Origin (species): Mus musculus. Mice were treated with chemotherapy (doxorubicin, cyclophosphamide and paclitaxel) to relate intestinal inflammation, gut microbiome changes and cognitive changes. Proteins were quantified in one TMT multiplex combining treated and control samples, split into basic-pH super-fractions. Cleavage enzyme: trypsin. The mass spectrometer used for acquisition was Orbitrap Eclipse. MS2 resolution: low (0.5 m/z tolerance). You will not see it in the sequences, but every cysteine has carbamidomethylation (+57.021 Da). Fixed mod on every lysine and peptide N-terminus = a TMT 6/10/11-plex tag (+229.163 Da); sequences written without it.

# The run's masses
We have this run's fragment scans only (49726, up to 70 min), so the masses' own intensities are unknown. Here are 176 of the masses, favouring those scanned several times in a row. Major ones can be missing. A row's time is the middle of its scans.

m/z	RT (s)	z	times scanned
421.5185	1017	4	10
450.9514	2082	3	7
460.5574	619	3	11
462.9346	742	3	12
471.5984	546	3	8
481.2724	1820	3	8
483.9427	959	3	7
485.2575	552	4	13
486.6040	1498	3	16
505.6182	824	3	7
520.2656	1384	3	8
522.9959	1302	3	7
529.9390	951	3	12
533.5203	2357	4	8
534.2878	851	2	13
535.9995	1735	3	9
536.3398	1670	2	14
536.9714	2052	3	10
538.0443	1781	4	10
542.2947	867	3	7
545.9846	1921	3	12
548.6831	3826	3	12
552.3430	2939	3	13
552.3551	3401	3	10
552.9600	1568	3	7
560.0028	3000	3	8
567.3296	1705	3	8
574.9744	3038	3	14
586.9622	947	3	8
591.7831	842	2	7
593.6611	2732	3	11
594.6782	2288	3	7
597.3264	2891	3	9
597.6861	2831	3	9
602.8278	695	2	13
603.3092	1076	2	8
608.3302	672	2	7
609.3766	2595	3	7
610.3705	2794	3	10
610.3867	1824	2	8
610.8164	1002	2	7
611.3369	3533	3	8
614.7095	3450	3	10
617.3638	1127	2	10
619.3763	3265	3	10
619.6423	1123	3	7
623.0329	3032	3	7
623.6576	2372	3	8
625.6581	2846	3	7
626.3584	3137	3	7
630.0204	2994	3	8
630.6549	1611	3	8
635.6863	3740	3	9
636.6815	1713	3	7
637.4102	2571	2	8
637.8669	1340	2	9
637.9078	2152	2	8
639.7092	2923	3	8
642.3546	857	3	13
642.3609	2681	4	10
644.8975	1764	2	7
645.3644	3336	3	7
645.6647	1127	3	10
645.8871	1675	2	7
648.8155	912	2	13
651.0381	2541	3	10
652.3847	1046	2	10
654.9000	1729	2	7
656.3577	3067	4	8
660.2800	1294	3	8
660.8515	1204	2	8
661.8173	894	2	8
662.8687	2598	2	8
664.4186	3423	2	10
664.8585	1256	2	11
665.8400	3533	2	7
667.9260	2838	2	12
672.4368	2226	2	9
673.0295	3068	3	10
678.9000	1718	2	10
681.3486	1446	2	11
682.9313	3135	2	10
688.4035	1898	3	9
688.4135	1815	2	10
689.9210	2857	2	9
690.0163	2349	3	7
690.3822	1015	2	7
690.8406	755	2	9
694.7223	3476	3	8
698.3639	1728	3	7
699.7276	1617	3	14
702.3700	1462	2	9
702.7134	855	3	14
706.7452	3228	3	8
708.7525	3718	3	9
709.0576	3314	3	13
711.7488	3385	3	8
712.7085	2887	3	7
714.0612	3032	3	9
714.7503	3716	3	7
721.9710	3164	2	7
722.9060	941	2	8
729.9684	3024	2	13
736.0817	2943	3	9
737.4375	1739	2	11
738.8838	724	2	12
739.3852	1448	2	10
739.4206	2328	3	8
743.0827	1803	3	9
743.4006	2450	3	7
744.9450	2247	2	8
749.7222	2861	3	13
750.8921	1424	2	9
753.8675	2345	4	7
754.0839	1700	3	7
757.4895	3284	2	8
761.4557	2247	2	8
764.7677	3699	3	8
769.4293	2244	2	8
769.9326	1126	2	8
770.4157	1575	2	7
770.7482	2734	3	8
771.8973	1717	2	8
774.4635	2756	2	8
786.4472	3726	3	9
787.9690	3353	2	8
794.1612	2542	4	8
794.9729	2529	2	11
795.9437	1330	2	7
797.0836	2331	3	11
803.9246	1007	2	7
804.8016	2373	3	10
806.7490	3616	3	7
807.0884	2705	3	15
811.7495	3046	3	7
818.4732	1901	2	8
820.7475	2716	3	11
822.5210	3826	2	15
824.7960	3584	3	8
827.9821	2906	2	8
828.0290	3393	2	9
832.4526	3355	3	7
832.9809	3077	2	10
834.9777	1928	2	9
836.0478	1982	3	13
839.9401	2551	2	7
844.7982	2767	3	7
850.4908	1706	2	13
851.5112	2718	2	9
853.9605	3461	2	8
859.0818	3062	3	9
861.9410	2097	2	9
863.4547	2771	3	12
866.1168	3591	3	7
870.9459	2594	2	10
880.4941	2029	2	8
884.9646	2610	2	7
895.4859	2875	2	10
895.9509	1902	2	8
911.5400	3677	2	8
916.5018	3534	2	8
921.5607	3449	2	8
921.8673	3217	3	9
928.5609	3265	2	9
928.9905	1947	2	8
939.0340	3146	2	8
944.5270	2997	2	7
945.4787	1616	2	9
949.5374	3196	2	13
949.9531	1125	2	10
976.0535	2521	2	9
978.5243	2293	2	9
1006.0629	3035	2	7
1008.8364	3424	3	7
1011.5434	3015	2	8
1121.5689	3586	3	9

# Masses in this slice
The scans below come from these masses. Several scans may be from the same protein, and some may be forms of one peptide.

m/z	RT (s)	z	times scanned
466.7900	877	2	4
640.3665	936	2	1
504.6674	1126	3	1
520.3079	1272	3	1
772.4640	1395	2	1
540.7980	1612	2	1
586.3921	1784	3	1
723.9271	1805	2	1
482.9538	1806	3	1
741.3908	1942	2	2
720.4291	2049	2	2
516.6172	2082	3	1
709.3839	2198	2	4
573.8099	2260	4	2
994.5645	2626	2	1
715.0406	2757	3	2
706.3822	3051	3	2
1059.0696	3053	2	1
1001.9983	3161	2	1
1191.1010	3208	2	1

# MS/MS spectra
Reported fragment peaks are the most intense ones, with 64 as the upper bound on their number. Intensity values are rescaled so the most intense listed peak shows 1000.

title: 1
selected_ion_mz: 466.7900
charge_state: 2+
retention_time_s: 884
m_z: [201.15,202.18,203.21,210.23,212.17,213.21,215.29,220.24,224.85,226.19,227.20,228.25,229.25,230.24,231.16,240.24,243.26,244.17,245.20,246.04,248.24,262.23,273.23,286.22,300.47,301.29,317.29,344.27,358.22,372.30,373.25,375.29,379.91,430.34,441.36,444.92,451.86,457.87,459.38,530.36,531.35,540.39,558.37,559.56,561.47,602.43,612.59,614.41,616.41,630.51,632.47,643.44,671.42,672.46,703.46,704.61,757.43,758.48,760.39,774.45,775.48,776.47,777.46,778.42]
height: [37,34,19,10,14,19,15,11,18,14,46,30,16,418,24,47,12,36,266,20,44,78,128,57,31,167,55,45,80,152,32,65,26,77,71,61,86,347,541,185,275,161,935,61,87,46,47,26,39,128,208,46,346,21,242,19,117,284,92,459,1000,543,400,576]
Rank 1: AASVISR (98%)
Peaks accounted for: y2 262.23, y3 375.29, y5 561.47, y6 632.47, b1 301.29, b2 372.30, b3 459.38, b4 558.37, b5 671.42, b6 758.48, y2-H2O 244.17, y2-NH3 245.20, y3-NH3 358.22, y6-H2O 614.41, b3-H2O 441.36, b4-H2O 540.39, a1 273.23, a2 344.27, a4 530.36, prec-H2O++ 457.87, b2 isotope 373.25, b4 isotope 559.56, b5 isotope 672.46

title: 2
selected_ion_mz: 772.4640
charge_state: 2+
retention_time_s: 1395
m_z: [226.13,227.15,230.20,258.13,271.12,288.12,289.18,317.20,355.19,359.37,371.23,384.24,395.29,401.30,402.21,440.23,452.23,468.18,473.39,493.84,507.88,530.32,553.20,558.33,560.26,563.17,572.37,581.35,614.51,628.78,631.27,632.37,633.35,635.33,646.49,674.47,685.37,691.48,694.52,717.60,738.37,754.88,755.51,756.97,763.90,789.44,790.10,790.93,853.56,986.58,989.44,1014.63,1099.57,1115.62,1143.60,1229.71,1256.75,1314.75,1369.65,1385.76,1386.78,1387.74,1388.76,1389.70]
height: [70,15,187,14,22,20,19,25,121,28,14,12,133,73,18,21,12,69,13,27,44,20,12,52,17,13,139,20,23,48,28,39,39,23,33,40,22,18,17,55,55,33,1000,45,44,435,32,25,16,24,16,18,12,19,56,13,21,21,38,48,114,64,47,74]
Rank 1: SKDPQEILR (99%)
Peaks accounted for: y3 401.30, y4 530.32, y6 755.51, y8++ 614.51, b1 317.20, b2 674.47, b3 789.44, b5 1014.63, b6 1143.60, b6++ 572.37, b7 1256.75, b8 1369.65, y2-NH3 271.12, y6-NH3 738.37, a2 646.49, a5 986.58, y3 isotope 402.21

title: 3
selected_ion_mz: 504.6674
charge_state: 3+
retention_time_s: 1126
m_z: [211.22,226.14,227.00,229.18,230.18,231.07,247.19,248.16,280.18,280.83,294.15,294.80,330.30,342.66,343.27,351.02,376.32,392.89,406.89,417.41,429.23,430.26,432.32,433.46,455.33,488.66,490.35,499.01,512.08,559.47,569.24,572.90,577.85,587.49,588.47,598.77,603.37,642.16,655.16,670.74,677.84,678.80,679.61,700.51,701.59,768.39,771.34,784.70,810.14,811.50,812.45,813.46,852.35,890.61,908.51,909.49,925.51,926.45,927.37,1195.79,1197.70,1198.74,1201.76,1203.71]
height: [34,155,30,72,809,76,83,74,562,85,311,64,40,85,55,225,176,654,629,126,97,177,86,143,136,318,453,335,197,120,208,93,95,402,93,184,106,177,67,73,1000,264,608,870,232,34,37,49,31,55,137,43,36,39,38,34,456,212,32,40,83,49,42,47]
Rank 1: KPQPLNK (99%)
Peaks accounted for: y1 376.32, y2 490.35, y3 603.37, y4 700.51, y4++ 351.02, y6 925.51, b1 587.49, b1++ 294.15, b3 812.45, b3++ 406.89, b4++ 455.33, b5++ 512.08, b6++ 569.24, y5-NH3 811.50, a1 559.47, a3 784.70, prec-H2O+++ 499.01, b1 isotope 588.47, y4 isotope 701.59, b3 isotope 813.46, y6 isotope 926.45

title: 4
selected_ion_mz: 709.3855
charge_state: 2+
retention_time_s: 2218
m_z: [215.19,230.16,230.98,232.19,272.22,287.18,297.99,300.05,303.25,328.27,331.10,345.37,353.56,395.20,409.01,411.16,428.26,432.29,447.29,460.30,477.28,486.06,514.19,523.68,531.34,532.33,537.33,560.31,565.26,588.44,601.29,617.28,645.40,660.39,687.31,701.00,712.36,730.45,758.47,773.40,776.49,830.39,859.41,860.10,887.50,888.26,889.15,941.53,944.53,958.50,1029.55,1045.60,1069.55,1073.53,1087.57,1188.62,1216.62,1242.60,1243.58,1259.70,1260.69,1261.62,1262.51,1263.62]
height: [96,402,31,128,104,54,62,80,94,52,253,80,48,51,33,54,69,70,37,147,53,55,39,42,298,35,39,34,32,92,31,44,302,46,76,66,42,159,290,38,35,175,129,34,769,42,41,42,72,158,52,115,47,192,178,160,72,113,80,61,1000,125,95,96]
Rank 1: TEQGLEWIGR (99%)
Peaks accounted for: y2 232.19, y3 345.37, y4 531.34, y5 660.39, y6 773.40, y7 830.39, y8 958.50, y9 1087.57, b2 460.30, b3 588.44, b4 645.40, b5 758.47, b6 887.50, b7 1073.53, y2-NH3 215.19, y3-NH3 328.27, y8-NH3 941.53, y9-H2O 1069.55, a1 303.25, a2 432.29, a3 560.31, a4 617.28, a5 730.45, a7 1045.60, b1 or y5++ 331.10, y4 isotope 532.33

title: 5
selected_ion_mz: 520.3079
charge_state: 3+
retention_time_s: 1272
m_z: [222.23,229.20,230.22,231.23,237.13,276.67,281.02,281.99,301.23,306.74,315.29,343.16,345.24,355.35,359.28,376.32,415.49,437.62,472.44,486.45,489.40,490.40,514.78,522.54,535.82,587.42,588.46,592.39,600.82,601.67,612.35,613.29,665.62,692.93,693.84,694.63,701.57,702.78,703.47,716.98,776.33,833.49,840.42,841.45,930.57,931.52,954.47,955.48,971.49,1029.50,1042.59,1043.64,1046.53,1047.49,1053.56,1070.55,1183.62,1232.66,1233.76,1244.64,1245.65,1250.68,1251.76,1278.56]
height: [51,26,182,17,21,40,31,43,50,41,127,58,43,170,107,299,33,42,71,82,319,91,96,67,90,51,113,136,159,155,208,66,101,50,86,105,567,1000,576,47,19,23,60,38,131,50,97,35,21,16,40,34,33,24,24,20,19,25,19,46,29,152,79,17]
Rank 1: LDEASPEVIK (99%)
Peaks accounted for: y1 376.32, y2 489.40, y3 588.46, b1 343.16, b3 587.42, b7 971.49, b7++ 486.45, b8 1070.55, b8++ 535.82, b9 1183.62, b9++ 592.39, y2-NH3 472.44, a1 315.29, y1-NH3 or y4++ 359.28, prec-H2O+++ 514.78, y2 isotope 490.40

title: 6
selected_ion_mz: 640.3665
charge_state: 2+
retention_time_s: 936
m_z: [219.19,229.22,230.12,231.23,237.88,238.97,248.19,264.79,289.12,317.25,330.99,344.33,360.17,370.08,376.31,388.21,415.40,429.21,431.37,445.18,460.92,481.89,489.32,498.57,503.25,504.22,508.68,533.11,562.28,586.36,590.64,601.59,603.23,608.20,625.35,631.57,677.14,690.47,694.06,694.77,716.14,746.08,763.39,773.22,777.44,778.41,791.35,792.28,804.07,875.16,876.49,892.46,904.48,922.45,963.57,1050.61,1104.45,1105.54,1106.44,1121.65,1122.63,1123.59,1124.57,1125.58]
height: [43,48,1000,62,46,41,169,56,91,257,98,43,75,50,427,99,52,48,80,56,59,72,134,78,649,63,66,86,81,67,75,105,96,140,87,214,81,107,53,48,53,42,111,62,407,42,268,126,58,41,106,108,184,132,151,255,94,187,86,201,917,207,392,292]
Rank 1: SADSSNLK (99%)
Peaks accounted for: y1 376.31, y2 489.32, y4 690.47, y5 777.44, y6 892.46, y7 963.57, b1 317.25, b2 388.21, b3 503.25, b6 791.35, b7 904.48, y3-NH3 586.36, b2-H2O 370.08, a1 289.12, a2 360.17, a4 562.28, a6 763.39, a7 876.49, prec-H2O++ 631.57, b3 isotope 504.22, y5 isotope 778.41, b6 isotope 792.28

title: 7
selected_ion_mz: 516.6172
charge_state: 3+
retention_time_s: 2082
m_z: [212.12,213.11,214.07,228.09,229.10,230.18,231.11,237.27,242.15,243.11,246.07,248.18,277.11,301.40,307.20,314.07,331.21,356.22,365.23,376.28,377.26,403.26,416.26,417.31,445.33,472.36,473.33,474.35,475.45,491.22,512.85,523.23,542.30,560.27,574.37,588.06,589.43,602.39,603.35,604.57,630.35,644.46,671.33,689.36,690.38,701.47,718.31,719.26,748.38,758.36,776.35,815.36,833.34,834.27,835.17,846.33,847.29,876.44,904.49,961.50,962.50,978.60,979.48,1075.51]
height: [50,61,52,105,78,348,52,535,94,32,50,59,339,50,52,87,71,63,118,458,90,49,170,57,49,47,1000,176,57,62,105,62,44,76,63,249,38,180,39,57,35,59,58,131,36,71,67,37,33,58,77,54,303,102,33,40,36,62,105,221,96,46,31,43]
Rank 1: WWSSGAGNPK (99%)
Peaks accounted for: y1 376.28, y2 473.33, y2++ 237.27, y4 644.46, b1 416.26, b2 602.39, b3 689.36, b4 776.35, b5 833.34, b6 904.49, b7 961.50, b8 1075.51, b3-H2O 671.33, b4-H2O 758.36, a2 574.37, a4 748.38, y1 isotope 377.26, y2 isotope 474.35, b2 isotope 603.35, b3 isotope 690.38, b5 isotope 834.27, b7 isotope 962.50

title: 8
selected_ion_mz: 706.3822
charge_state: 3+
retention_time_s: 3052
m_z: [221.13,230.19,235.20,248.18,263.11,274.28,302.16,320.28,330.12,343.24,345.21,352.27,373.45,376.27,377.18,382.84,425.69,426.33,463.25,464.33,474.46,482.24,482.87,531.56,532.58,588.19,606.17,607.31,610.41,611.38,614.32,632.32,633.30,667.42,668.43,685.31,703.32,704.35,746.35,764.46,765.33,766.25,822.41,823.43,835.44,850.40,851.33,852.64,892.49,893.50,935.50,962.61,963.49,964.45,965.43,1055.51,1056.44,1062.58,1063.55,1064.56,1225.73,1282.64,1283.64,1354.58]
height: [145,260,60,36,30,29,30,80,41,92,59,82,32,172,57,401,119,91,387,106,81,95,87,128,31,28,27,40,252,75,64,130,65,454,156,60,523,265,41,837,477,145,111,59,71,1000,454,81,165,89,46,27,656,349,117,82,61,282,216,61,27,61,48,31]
Rank 1: DEGTAFLVYGAPGFSK (99%)
Peaks accounted for: y1 376.27, y2 463.25, y3 610.41, y4 667.42, y5 764.46, y5++ 382.84, y6 835.44, y7 892.49, y8 1055.51, b1 345.21, b4 632.32, b5 703.32, b5++ 352.27, b6 850.40, b6++ 425.69, b7 963.49, b7++ 482.24, b8 1062.58, b9 1225.73, b10 1282.64, b4-H2O 614.32, b5-H2O 685.31, a7 935.50, y14++ or a6 822.41, y1 isotope 377.18, y2 isotope 464.33, y3 isotope 611.38, b4 isotope 633.30, y4 isotope 668.43, b5 isotope 704.35, y5 isotope 765.33, b6 isotope 851.33, y7 isotope 893.50, b7 isotope 964.45, y8 isotope 1056.44, b8 isotope 1063.55, b10 isotope 1283.64

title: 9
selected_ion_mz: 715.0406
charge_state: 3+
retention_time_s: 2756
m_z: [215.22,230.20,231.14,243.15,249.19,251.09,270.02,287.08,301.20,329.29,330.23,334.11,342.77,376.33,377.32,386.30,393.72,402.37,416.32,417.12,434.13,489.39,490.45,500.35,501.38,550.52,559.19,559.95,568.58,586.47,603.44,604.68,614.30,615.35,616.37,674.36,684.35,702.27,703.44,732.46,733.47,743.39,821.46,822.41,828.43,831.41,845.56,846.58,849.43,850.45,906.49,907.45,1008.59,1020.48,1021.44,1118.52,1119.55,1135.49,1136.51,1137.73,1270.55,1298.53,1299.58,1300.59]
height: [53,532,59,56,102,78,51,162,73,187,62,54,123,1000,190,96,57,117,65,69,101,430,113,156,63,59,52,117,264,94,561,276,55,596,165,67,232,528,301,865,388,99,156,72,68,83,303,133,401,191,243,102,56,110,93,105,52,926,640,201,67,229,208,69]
Rank 1: VGNDSFGNDYIENLK (99%)
Peaks accounted for: y1 376.33, y2 489.39, y3 603.44, y4 732.46, y5 845.56, y6 1008.59, b1 329.29, b2 386.30, b3 500.35, b4 615.35, b5 702.27, b6 849.43, b7 906.49, b8 1020.48, b9 1135.49, b9++ 568.58, b10 1298.53, y3-NH3 586.47, b5-H2O 684.35, b6-H2O 831.41, b9-NH3 1118.52, a1 301.20, a5 674.36, a6 821.46, y1 isotope 377.32, y2 isotope 490.45, b3 isotope 501.38, b4 isotope 616.37, b5 isotope 703.44, y4 isotope 733.47, y5 isotope 846.58, b6 isotope 850.45, b7 isotope 907.45, b9-NH3 isotope 1119.55, b9 isotope 1136.51, b10 isotope 1299.58

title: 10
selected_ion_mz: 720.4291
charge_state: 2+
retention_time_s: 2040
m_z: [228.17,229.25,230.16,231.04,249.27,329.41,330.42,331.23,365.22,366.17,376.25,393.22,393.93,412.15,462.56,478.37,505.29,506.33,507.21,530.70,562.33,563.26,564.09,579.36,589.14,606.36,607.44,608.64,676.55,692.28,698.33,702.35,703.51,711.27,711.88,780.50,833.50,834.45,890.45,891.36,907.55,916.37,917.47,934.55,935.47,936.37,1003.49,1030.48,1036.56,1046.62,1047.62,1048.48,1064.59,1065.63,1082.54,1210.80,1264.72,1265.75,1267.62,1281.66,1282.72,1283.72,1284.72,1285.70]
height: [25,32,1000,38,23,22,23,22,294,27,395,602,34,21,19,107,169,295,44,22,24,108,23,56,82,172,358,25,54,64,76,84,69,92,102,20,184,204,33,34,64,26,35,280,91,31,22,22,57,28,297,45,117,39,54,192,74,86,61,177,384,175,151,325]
Rank 1: YLTLNTEK (99%)
Peaks accounted for: y1 376.25, y2 505.29, y3 606.36, y5 833.50, y6 934.55, y7 1047.62, b1 393.22, b2 506.33, b3 607.44, b5 834.45, b7 1064.59, b7-H2O 1046.62, a1 365.22, a2 478.37, a3 579.36, a6 907.55, a7 1036.56, y4-H2O or b4-H2O 702.35, prec-H2O++ 711.27, b2 isotope 507.21, b3 isotope 608.64, y7 isotope 1048.48, b7 isotope 1065.63

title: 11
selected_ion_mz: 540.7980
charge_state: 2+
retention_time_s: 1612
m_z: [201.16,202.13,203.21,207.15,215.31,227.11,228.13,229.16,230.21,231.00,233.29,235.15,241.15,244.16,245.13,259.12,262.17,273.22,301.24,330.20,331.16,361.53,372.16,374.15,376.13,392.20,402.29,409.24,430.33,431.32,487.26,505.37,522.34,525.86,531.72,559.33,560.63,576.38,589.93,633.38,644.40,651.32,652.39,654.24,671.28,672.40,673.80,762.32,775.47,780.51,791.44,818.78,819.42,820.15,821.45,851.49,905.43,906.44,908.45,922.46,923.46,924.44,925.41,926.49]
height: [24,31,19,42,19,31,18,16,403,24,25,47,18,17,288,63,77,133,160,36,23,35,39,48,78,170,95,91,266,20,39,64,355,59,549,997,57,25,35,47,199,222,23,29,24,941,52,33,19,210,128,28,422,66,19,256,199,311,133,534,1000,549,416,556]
Rank 1: AEEIFSR (85%); AEELFSR (15%)
Leucine and isoleucine cannot be told apart here.
Peaks accounted for, assuming the first: y2 262.17, y3 409.24, y4 522.34, y5 651.32, y6 780.51, b1 301.24, b2 430.33, b3 559.33, b4 672.40, b5 819.42, b6 906.44, y2-H2O 244.16, y2-NH3 245.13, y3-NH3 392.20, y4-NH3 505.37, y5-H2O 633.38, y6-H2O 762.32, a1 273.22, a2 402.29, a4 644.40, a5 791.44, prec-H2O++ 531.72, b2 isotope 431.32, y5 isotope 652.39

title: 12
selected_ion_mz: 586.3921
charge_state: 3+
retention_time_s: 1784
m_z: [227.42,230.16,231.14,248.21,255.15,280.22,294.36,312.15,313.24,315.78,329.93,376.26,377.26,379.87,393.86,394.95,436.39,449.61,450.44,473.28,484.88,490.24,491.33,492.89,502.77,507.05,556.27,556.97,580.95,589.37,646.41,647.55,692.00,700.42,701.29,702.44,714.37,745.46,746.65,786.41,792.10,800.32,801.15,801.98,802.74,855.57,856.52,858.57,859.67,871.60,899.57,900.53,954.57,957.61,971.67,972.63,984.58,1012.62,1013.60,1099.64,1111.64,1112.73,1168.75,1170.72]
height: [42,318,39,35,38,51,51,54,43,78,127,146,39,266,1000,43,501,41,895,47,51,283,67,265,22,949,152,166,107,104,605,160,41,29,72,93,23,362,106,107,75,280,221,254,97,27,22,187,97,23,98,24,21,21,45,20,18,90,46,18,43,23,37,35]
Rank 1: KAQILVGVNK (99%)
Peaks accounted for: y1 376.26, y2 490.24, y3 589.37, y4 646.41, y5 745.46, y6 858.57, y7 971.67, y8 1099.64, y9 1170.72, b1++ 294.36, b2++ 329.93, b3 786.41, b3++ 393.86, b4 899.57, b4++ 450.44, b5 1012.62, b5++ 507.05, b6 1111.64, b6++ 556.27, b7 1168.75, y2-NH3 473.28, y7-NH3 954.57, a4 871.60, y1 isotope 377.26, y2 isotope 491.33, y4 isotope 647.55, y5 isotope 746.65, y6 isotope 859.67, b4 isotope 900.53, y7 isotope 972.63, b5 isotope 1013.60, b6 isotope 1112.73

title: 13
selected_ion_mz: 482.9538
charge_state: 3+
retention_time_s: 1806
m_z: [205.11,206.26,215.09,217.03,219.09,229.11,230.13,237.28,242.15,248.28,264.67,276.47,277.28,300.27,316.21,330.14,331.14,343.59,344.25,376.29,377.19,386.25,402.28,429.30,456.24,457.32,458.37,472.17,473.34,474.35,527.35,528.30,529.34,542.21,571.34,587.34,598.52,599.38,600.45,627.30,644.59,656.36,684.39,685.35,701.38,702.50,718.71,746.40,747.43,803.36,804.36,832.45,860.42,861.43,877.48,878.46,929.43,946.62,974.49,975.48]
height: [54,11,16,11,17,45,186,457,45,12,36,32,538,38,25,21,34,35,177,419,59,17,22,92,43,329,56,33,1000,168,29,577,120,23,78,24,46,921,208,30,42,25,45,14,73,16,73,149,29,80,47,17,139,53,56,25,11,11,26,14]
Rank 1: NIAAFGGNPK (99%)
Peaks accounted for: y1 376.29, y2 473.34, y2++ 237.28, y3 587.34, y5 701.38, b1 344.25, b2 457.32, b3 528.30, b4 599.38, b5 746.40, b6 803.36, b6++ 402.28, b7 860.42, b8 974.49, y5-NH3 684.39, b9-H2O++ 527.35, a1 316.21, a2 429.30, a4 571.34, y1 isotope 377.19, b2 isotope 458.37, y2 isotope 474.35, b3 isotope 529.34, b4 isotope 600.45, y5-NH3 isotope 685.35, y5 isotope 702.50, b5 isotope 747.43, b6 isotope 804.36, b7 isotope 861.43, b8 isotope 975.48

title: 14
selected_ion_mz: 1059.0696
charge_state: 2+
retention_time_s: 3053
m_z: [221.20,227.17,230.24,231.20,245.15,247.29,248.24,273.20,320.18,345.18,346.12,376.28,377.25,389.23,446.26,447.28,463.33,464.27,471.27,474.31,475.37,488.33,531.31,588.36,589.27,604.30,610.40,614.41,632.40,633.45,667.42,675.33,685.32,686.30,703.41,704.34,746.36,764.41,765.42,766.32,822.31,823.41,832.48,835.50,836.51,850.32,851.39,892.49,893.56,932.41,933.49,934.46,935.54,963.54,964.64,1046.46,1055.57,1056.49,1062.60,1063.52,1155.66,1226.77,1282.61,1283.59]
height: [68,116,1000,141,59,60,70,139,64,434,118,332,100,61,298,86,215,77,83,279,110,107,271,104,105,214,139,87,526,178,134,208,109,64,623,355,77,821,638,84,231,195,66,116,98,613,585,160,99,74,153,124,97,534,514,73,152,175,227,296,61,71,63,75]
The same neutral mass as scan 8, in a different charge state and at about the same time. The peaks in common include scan 8's y1, y2, y3, y4, y5, y6, y7 and y8.
Rank 1: DEGTAFLVYGAPGFSK (99%)
Peaks accounted for: y1 376.28, y2 463.33, y3 610.40, y4 667.42, y5 764.41, y6 835.50, y7 892.49, y8 1055.57, b1 345.18, b2 474.31, b3 531.31, b4 632.40, b5 703.41, b6 850.32, b7 963.54, b8 1062.60, b10 1282.61, y5-H2O 746.36, b4-H2O 614.41, b5-H2O 685.32, b6-H2O 832.48, a4 604.30, a5 675.33, a2 or y2-NH3 446.26, y1 isotope 377.25, y2 isotope 464.27, b2 isotope 475.37, b4 isotope 633.45, b5 isotope 704.34, y7 isotope 893.56

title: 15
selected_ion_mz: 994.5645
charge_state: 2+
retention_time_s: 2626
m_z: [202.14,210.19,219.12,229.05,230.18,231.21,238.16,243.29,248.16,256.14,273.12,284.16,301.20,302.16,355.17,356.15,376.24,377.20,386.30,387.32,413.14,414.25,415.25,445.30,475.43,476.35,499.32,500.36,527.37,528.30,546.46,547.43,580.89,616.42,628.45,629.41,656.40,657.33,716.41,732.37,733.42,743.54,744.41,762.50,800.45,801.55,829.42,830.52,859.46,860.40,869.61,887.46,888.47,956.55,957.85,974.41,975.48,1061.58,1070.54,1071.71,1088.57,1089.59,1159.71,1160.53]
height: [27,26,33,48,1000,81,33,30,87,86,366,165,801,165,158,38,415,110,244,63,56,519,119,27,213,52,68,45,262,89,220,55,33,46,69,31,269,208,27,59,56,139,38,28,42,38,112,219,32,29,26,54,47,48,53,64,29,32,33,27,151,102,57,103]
Rank 1: AILESGSSNAPWAVK (99%)
Peaks accounted for: y1 376.24, y2 475.43, y3 546.46, y4 732.37, y5 829.42, b1 301.20, b2 414.25, b3 527.37, b4 656.40, b5 743.54, b6 800.45, b7 887.46, b8 974.41, b9 1088.57, b10 1159.71, b7-H2O 869.61, b8-H2O 956.55, b9-H2O 1070.54, a1 273.12, a2 386.30, a3 499.32, a4 628.45, a7 859.46, y1 isotope 377.20, b2 isotope 415.25, y2 isotope 476.35, b3 isotope 528.30, y3 isotope 547.43, b5 isotope 744.41, b8 isotope 975.48, b9-H2O isotope 1071.71, b9 isotope 1089.59

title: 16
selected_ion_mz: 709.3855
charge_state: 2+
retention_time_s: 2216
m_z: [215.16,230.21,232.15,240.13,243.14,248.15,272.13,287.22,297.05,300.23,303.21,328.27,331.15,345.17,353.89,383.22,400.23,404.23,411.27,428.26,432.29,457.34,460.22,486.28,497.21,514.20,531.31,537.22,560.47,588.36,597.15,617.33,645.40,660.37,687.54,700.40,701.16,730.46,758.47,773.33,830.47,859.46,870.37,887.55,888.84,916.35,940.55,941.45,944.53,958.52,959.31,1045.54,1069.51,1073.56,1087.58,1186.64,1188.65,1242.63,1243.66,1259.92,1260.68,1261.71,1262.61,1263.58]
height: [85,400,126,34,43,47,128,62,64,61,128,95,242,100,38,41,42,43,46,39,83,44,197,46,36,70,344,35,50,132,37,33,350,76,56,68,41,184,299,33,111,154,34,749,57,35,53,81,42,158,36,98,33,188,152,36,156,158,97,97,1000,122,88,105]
Same precursor as scan 4 and at about the same time. The peaks in common include scan 4's y2, y3, y4, y5, y6, y7, y8 and y9.
Rank 1: TEQGLEWIGR (99%)
Peaks accounted for: y2 232.15, y3 345.17, y4 531.31, y5 660.37, y6 773.33, y7 830.47, y8 958.52, y9 1087.58, b1 331.15, b2 460.22, b3 588.36, b4 645.40, b5 758.47, b6 887.55, b7 1073.56, b8 1186.64, y2-NH3 215.16, y3-NH3 328.27, y4-NH3 514.20, y8-H2O 940.55, y8-NH3 941.45, y9-H2O 1069.51, b6-NH3 870.37, a1 303.21, a2 432.29, a3 560.47, a4 617.33, a5 730.46, a6 859.46, a7 1045.54, prec-H2O++ 700.40

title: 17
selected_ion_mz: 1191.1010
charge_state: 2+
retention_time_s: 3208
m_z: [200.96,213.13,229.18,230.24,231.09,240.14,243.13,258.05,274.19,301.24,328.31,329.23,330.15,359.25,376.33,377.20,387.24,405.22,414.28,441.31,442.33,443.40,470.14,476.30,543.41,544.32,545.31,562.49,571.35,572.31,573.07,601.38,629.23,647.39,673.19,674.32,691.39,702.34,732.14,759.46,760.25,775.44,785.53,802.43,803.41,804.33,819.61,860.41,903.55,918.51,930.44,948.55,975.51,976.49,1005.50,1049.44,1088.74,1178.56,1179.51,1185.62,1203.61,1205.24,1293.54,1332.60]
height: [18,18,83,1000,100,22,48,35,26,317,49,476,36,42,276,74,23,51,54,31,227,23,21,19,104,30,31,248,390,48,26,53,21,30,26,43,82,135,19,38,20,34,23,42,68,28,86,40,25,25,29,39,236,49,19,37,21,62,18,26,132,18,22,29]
Rank 1: VLEMTGDIDETEQEWK (99%)
Peaks accounted for: y1 376.33, y2 562.49, y3 691.39, y4 819.61, y5 948.55, y6 1049.44, y7 1178.56, y8 1293.54, y8++ 647.39, b1 329.23, b2 442.33, b3 571.35, b4 702.34, b5 803.41, b6 860.41, b7 975.51, b9 1203.61, b10 1332.60, y1-NH3 359.25, y2-NH3 545.31, y4-NH3 802.43, y5-H2O 930.44, b5-H2O 785.53, b9-H2O 1185.62, a1 301.24, a2 414.28, a3 543.41, a5 775.44, y1 isotope 377.20, b2 isotope 443.40, b3 isotope 572.31, b5 isotope 804.33, b7 isotope 976.49, y7 isotope 1179.51

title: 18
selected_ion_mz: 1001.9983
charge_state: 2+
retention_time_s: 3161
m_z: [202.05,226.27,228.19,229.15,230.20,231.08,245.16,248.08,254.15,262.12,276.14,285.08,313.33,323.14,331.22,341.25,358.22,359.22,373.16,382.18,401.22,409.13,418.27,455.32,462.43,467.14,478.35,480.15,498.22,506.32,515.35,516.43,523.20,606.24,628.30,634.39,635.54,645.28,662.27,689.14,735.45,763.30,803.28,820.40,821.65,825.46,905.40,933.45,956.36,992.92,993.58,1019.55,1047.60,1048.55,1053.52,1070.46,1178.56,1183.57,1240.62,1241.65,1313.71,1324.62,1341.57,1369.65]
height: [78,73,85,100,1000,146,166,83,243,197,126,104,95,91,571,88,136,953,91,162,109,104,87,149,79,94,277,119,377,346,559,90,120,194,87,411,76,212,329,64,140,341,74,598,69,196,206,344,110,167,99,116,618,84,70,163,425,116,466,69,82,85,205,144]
Rank 1: EFQEGLNMYFPGVSR (99%)
Peaks accounted for: y2 262.12, y4 418.27, y5 515.35, y6 662.27, y7 825.46, y8 956.36, y9 1070.46, y10 1183.57, y11 1240.62, y12 1369.65, b1 359.22, b2 506.32, b3 634.39, b4 763.30, b5 820.40, b6 933.45, b7 1047.60, b8 1178.56, b9 1341.57, y2-NH3 245.16, y4-NH3 401.22, y5-NH3 498.22, y6-NH3 645.28, y9-NH3 1053.52, b5-NH3 803.28, b9-NH3 1324.62, a1 331.22, a2 478.35, a3 606.24, a4 735.45, a6 905.40, a7 1019.55, prec-H2O++ 992.92, y5 isotope 516.43, b3 isotope 635.54, b7 isotope 1048.55, y11 isotope 1241.65

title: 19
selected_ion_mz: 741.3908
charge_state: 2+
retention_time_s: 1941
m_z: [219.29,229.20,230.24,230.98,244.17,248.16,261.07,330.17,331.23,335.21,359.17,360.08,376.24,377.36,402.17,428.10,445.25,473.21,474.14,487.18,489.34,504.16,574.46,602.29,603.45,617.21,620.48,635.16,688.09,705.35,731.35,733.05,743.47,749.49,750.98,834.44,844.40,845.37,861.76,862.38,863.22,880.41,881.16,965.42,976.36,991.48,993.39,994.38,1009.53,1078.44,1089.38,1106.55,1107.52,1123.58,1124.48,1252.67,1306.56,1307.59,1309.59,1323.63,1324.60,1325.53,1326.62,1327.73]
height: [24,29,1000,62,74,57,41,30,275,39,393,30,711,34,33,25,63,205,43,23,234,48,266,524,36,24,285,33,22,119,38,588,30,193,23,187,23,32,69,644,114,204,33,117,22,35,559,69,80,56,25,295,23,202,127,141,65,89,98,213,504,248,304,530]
Rank 1: ENEMEMIK (99%)
Peaks accounted for: y1 376.24, y2 489.34, y3 620.48, y4 749.49, y5 880.41, y6 1009.53, y7 1123.58, b1 359.17, b2 473.21, b3 602.29, b5 862.38, b6 993.39, y4-H2O 731.35, y6-H2O 991.48, b5-H2O 844.40, b5-NH3 845.37, b6-NH3 976.36, b7-NH3 1089.38, a1 331.23, a2 445.25, a4 705.35, a5 834.44, a6 965.42, b7 or y7-NH3 1106.55, b1 isotope 360.08, y1 isotope 377.36, b2 isotope 474.14, b5 isotope 863.22, b6 isotope 994.38, y7 isotope 1124.48

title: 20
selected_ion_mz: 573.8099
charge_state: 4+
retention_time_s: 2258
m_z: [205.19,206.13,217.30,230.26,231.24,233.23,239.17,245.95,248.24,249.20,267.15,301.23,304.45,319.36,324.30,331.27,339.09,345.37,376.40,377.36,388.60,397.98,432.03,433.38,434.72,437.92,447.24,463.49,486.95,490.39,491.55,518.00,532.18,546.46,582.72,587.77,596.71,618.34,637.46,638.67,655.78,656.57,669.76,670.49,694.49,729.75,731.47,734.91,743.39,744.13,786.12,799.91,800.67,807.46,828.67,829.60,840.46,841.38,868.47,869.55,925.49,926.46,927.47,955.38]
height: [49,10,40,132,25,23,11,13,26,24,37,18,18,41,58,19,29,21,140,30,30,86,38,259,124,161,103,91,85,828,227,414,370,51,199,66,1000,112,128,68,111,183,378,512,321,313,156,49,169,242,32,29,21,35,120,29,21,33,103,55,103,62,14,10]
Rank 1: TGETIHGHEFFIGFGGK (99%)
Peaks accounted for: y1 376.40, y2 433.38, y2++ 217.30, y3 490.39, y4 637.46, y4++ 319.36, y5 694.49, y6 807.46, b1 331.27, b4 618.34, b5 731.47, b6 868.47, b6++ 434.72, b7 925.49, b7++ 463.49, b8++ 532.18, b9++ 596.71, b9+++ 397.98, b10++ 669.76, b10+++ 447.24, b11++ 743.39, b12++ 799.91, b13++ 828.67, y1 isotope 377.36, y3 isotope 491.55, b6 isotope 869.55, b7 isotope 926.46

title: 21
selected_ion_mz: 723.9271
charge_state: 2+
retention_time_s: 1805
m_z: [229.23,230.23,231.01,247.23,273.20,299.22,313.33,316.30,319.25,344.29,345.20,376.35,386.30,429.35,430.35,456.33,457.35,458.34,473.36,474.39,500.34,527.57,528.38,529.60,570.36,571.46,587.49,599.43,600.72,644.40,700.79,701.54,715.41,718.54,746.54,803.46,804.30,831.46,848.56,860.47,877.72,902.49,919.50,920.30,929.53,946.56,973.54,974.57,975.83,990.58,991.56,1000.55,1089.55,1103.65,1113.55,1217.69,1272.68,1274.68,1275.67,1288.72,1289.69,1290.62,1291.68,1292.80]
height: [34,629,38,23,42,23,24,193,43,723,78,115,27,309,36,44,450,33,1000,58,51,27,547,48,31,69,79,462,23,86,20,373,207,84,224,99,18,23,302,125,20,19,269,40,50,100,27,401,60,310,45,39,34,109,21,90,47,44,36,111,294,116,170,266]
The same neutral mass as scan 13, at another charge and at about the same time. The peaks in common include scan 13's b5, b6, b7, b8, y1, y2, y3 and y5.
Rank 1: NIAAFGGNPK (99%)
Peaks accounted for: y1 376.35, y2 473.36, y3 587.49, y4 644.40, y5 701.54, y6 848.56, y7 919.50, y8 990.58, y9 1103.65, b1 344.29, b2 457.35, b3 528.38, b4 599.43, b5 746.54, b6 803.46, b7 860.47, b8 974.57, y2-NH3 456.33, y3-NH3 570.36, y6-NH3 831.46, y7-NH3 902.49, y8-NH3 973.54, a1 316.30, a2 429.35, a3 500.34, a4 571.46, a5 718.54, a8 946.56, b2 isotope 458.34, y2 isotope 474.39, b6 isotope 804.30, y8 isotope 991.56

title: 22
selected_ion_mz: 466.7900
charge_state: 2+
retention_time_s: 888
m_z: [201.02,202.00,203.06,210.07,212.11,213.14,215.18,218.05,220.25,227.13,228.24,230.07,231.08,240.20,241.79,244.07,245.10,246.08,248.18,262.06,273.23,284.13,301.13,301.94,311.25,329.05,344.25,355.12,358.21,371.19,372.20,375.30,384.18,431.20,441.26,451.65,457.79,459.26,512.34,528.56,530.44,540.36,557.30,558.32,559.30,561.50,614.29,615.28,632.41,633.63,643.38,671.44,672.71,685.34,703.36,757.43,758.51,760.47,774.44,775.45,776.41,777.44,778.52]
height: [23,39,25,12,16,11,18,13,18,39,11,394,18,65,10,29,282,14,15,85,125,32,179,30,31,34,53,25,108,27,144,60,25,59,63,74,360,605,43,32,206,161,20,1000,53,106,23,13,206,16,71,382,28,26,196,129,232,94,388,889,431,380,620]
Same precursor as scan 1 and at about the same time. The peaks in common include that scan's b3, b4, b5, b6, y2, y3, y5 and y6.
Rank 1: AASVISR (98%)
Peaks accounted for: y2 262.06, y3 375.30, y5 561.50, y6 632.41, b1 301.13, b2 372.20, b3 459.26, b4 558.32, b5 671.44, b6 758.51, y2-H2O 244.07, y2-NH3 245.10, y3-NH3 358.21, y6-H2O 614.29, b3-H2O 441.26, b4-H2O 540.36, a1 273.23, a2 344.25, a3 431.20, a5 643.38, prec-H2O++ 457.79, b4 isotope 559.30

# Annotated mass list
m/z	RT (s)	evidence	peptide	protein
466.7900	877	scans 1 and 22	AASVISR	Rbks
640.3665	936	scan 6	SADSSNLK	Zfy1 (or a close relative)
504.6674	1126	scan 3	KPQPLNK	Bche
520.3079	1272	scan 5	LDEASPEVIK	Zfy1 (or a close relative)
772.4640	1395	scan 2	SKDPQEILR	Bche
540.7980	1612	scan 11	AEEIFSR	Bche (or a close relative)
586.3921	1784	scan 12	KAQILVGVNK	Bche
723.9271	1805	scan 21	NIAAFGGNPK	Bche
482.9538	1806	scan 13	NIAAFGGNPK	Bche
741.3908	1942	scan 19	ENEMEMIK	Bche
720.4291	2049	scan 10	YLTLNTEK	Bche
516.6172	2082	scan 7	WWSSGAGNPK	Acad11
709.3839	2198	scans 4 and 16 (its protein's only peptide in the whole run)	TEQGLEWIGR	Ighv14-2 (rests on one peptide)
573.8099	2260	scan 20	TGETIHGHEFFIGFGGK	Rbks
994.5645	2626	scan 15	AILESGSSNAPWAVK	Bche
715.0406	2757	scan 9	VGNDSFGNDYIENLK	Rbks
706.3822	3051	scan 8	DEGTAFLVYGAPGFSK	Bche
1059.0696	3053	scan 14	DEGTAFLVYGAPGFSK	Bche
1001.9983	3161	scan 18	EFQEGLNMYFPGVSR	Bche
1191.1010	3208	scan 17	VLEMTGDIDETEQEWK	Bche

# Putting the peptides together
- Scans 1, 9, 20 and 22: 3 peptides of Ribokinase (Rbks, Q8R1Q9). These scans cover residues 39-55, 76-90 and 140-146 of its 323 residues.
- Scans 2, 3, 8, 10, 11, 12, 13, 14, 15, 17, 18, 19 and 21: 11 peptides of Cholinesterase (Bche, Q03311). These scans cover residues 74-80, 210-219, 249-263, 284-291, 295-303, 343-368, 378-392, 488-494, 529-536 and 558-573 of its 603 residues. 1 of the peptides could also come from a close relative.
- Scans 5 and 6: 2 peptides of Zinc finger Y-chromosomal protein 1 (Zfy1, P10925). These scans cover residues 232-241 and 563-570 of its 782 residues. Each could also come from a close relative.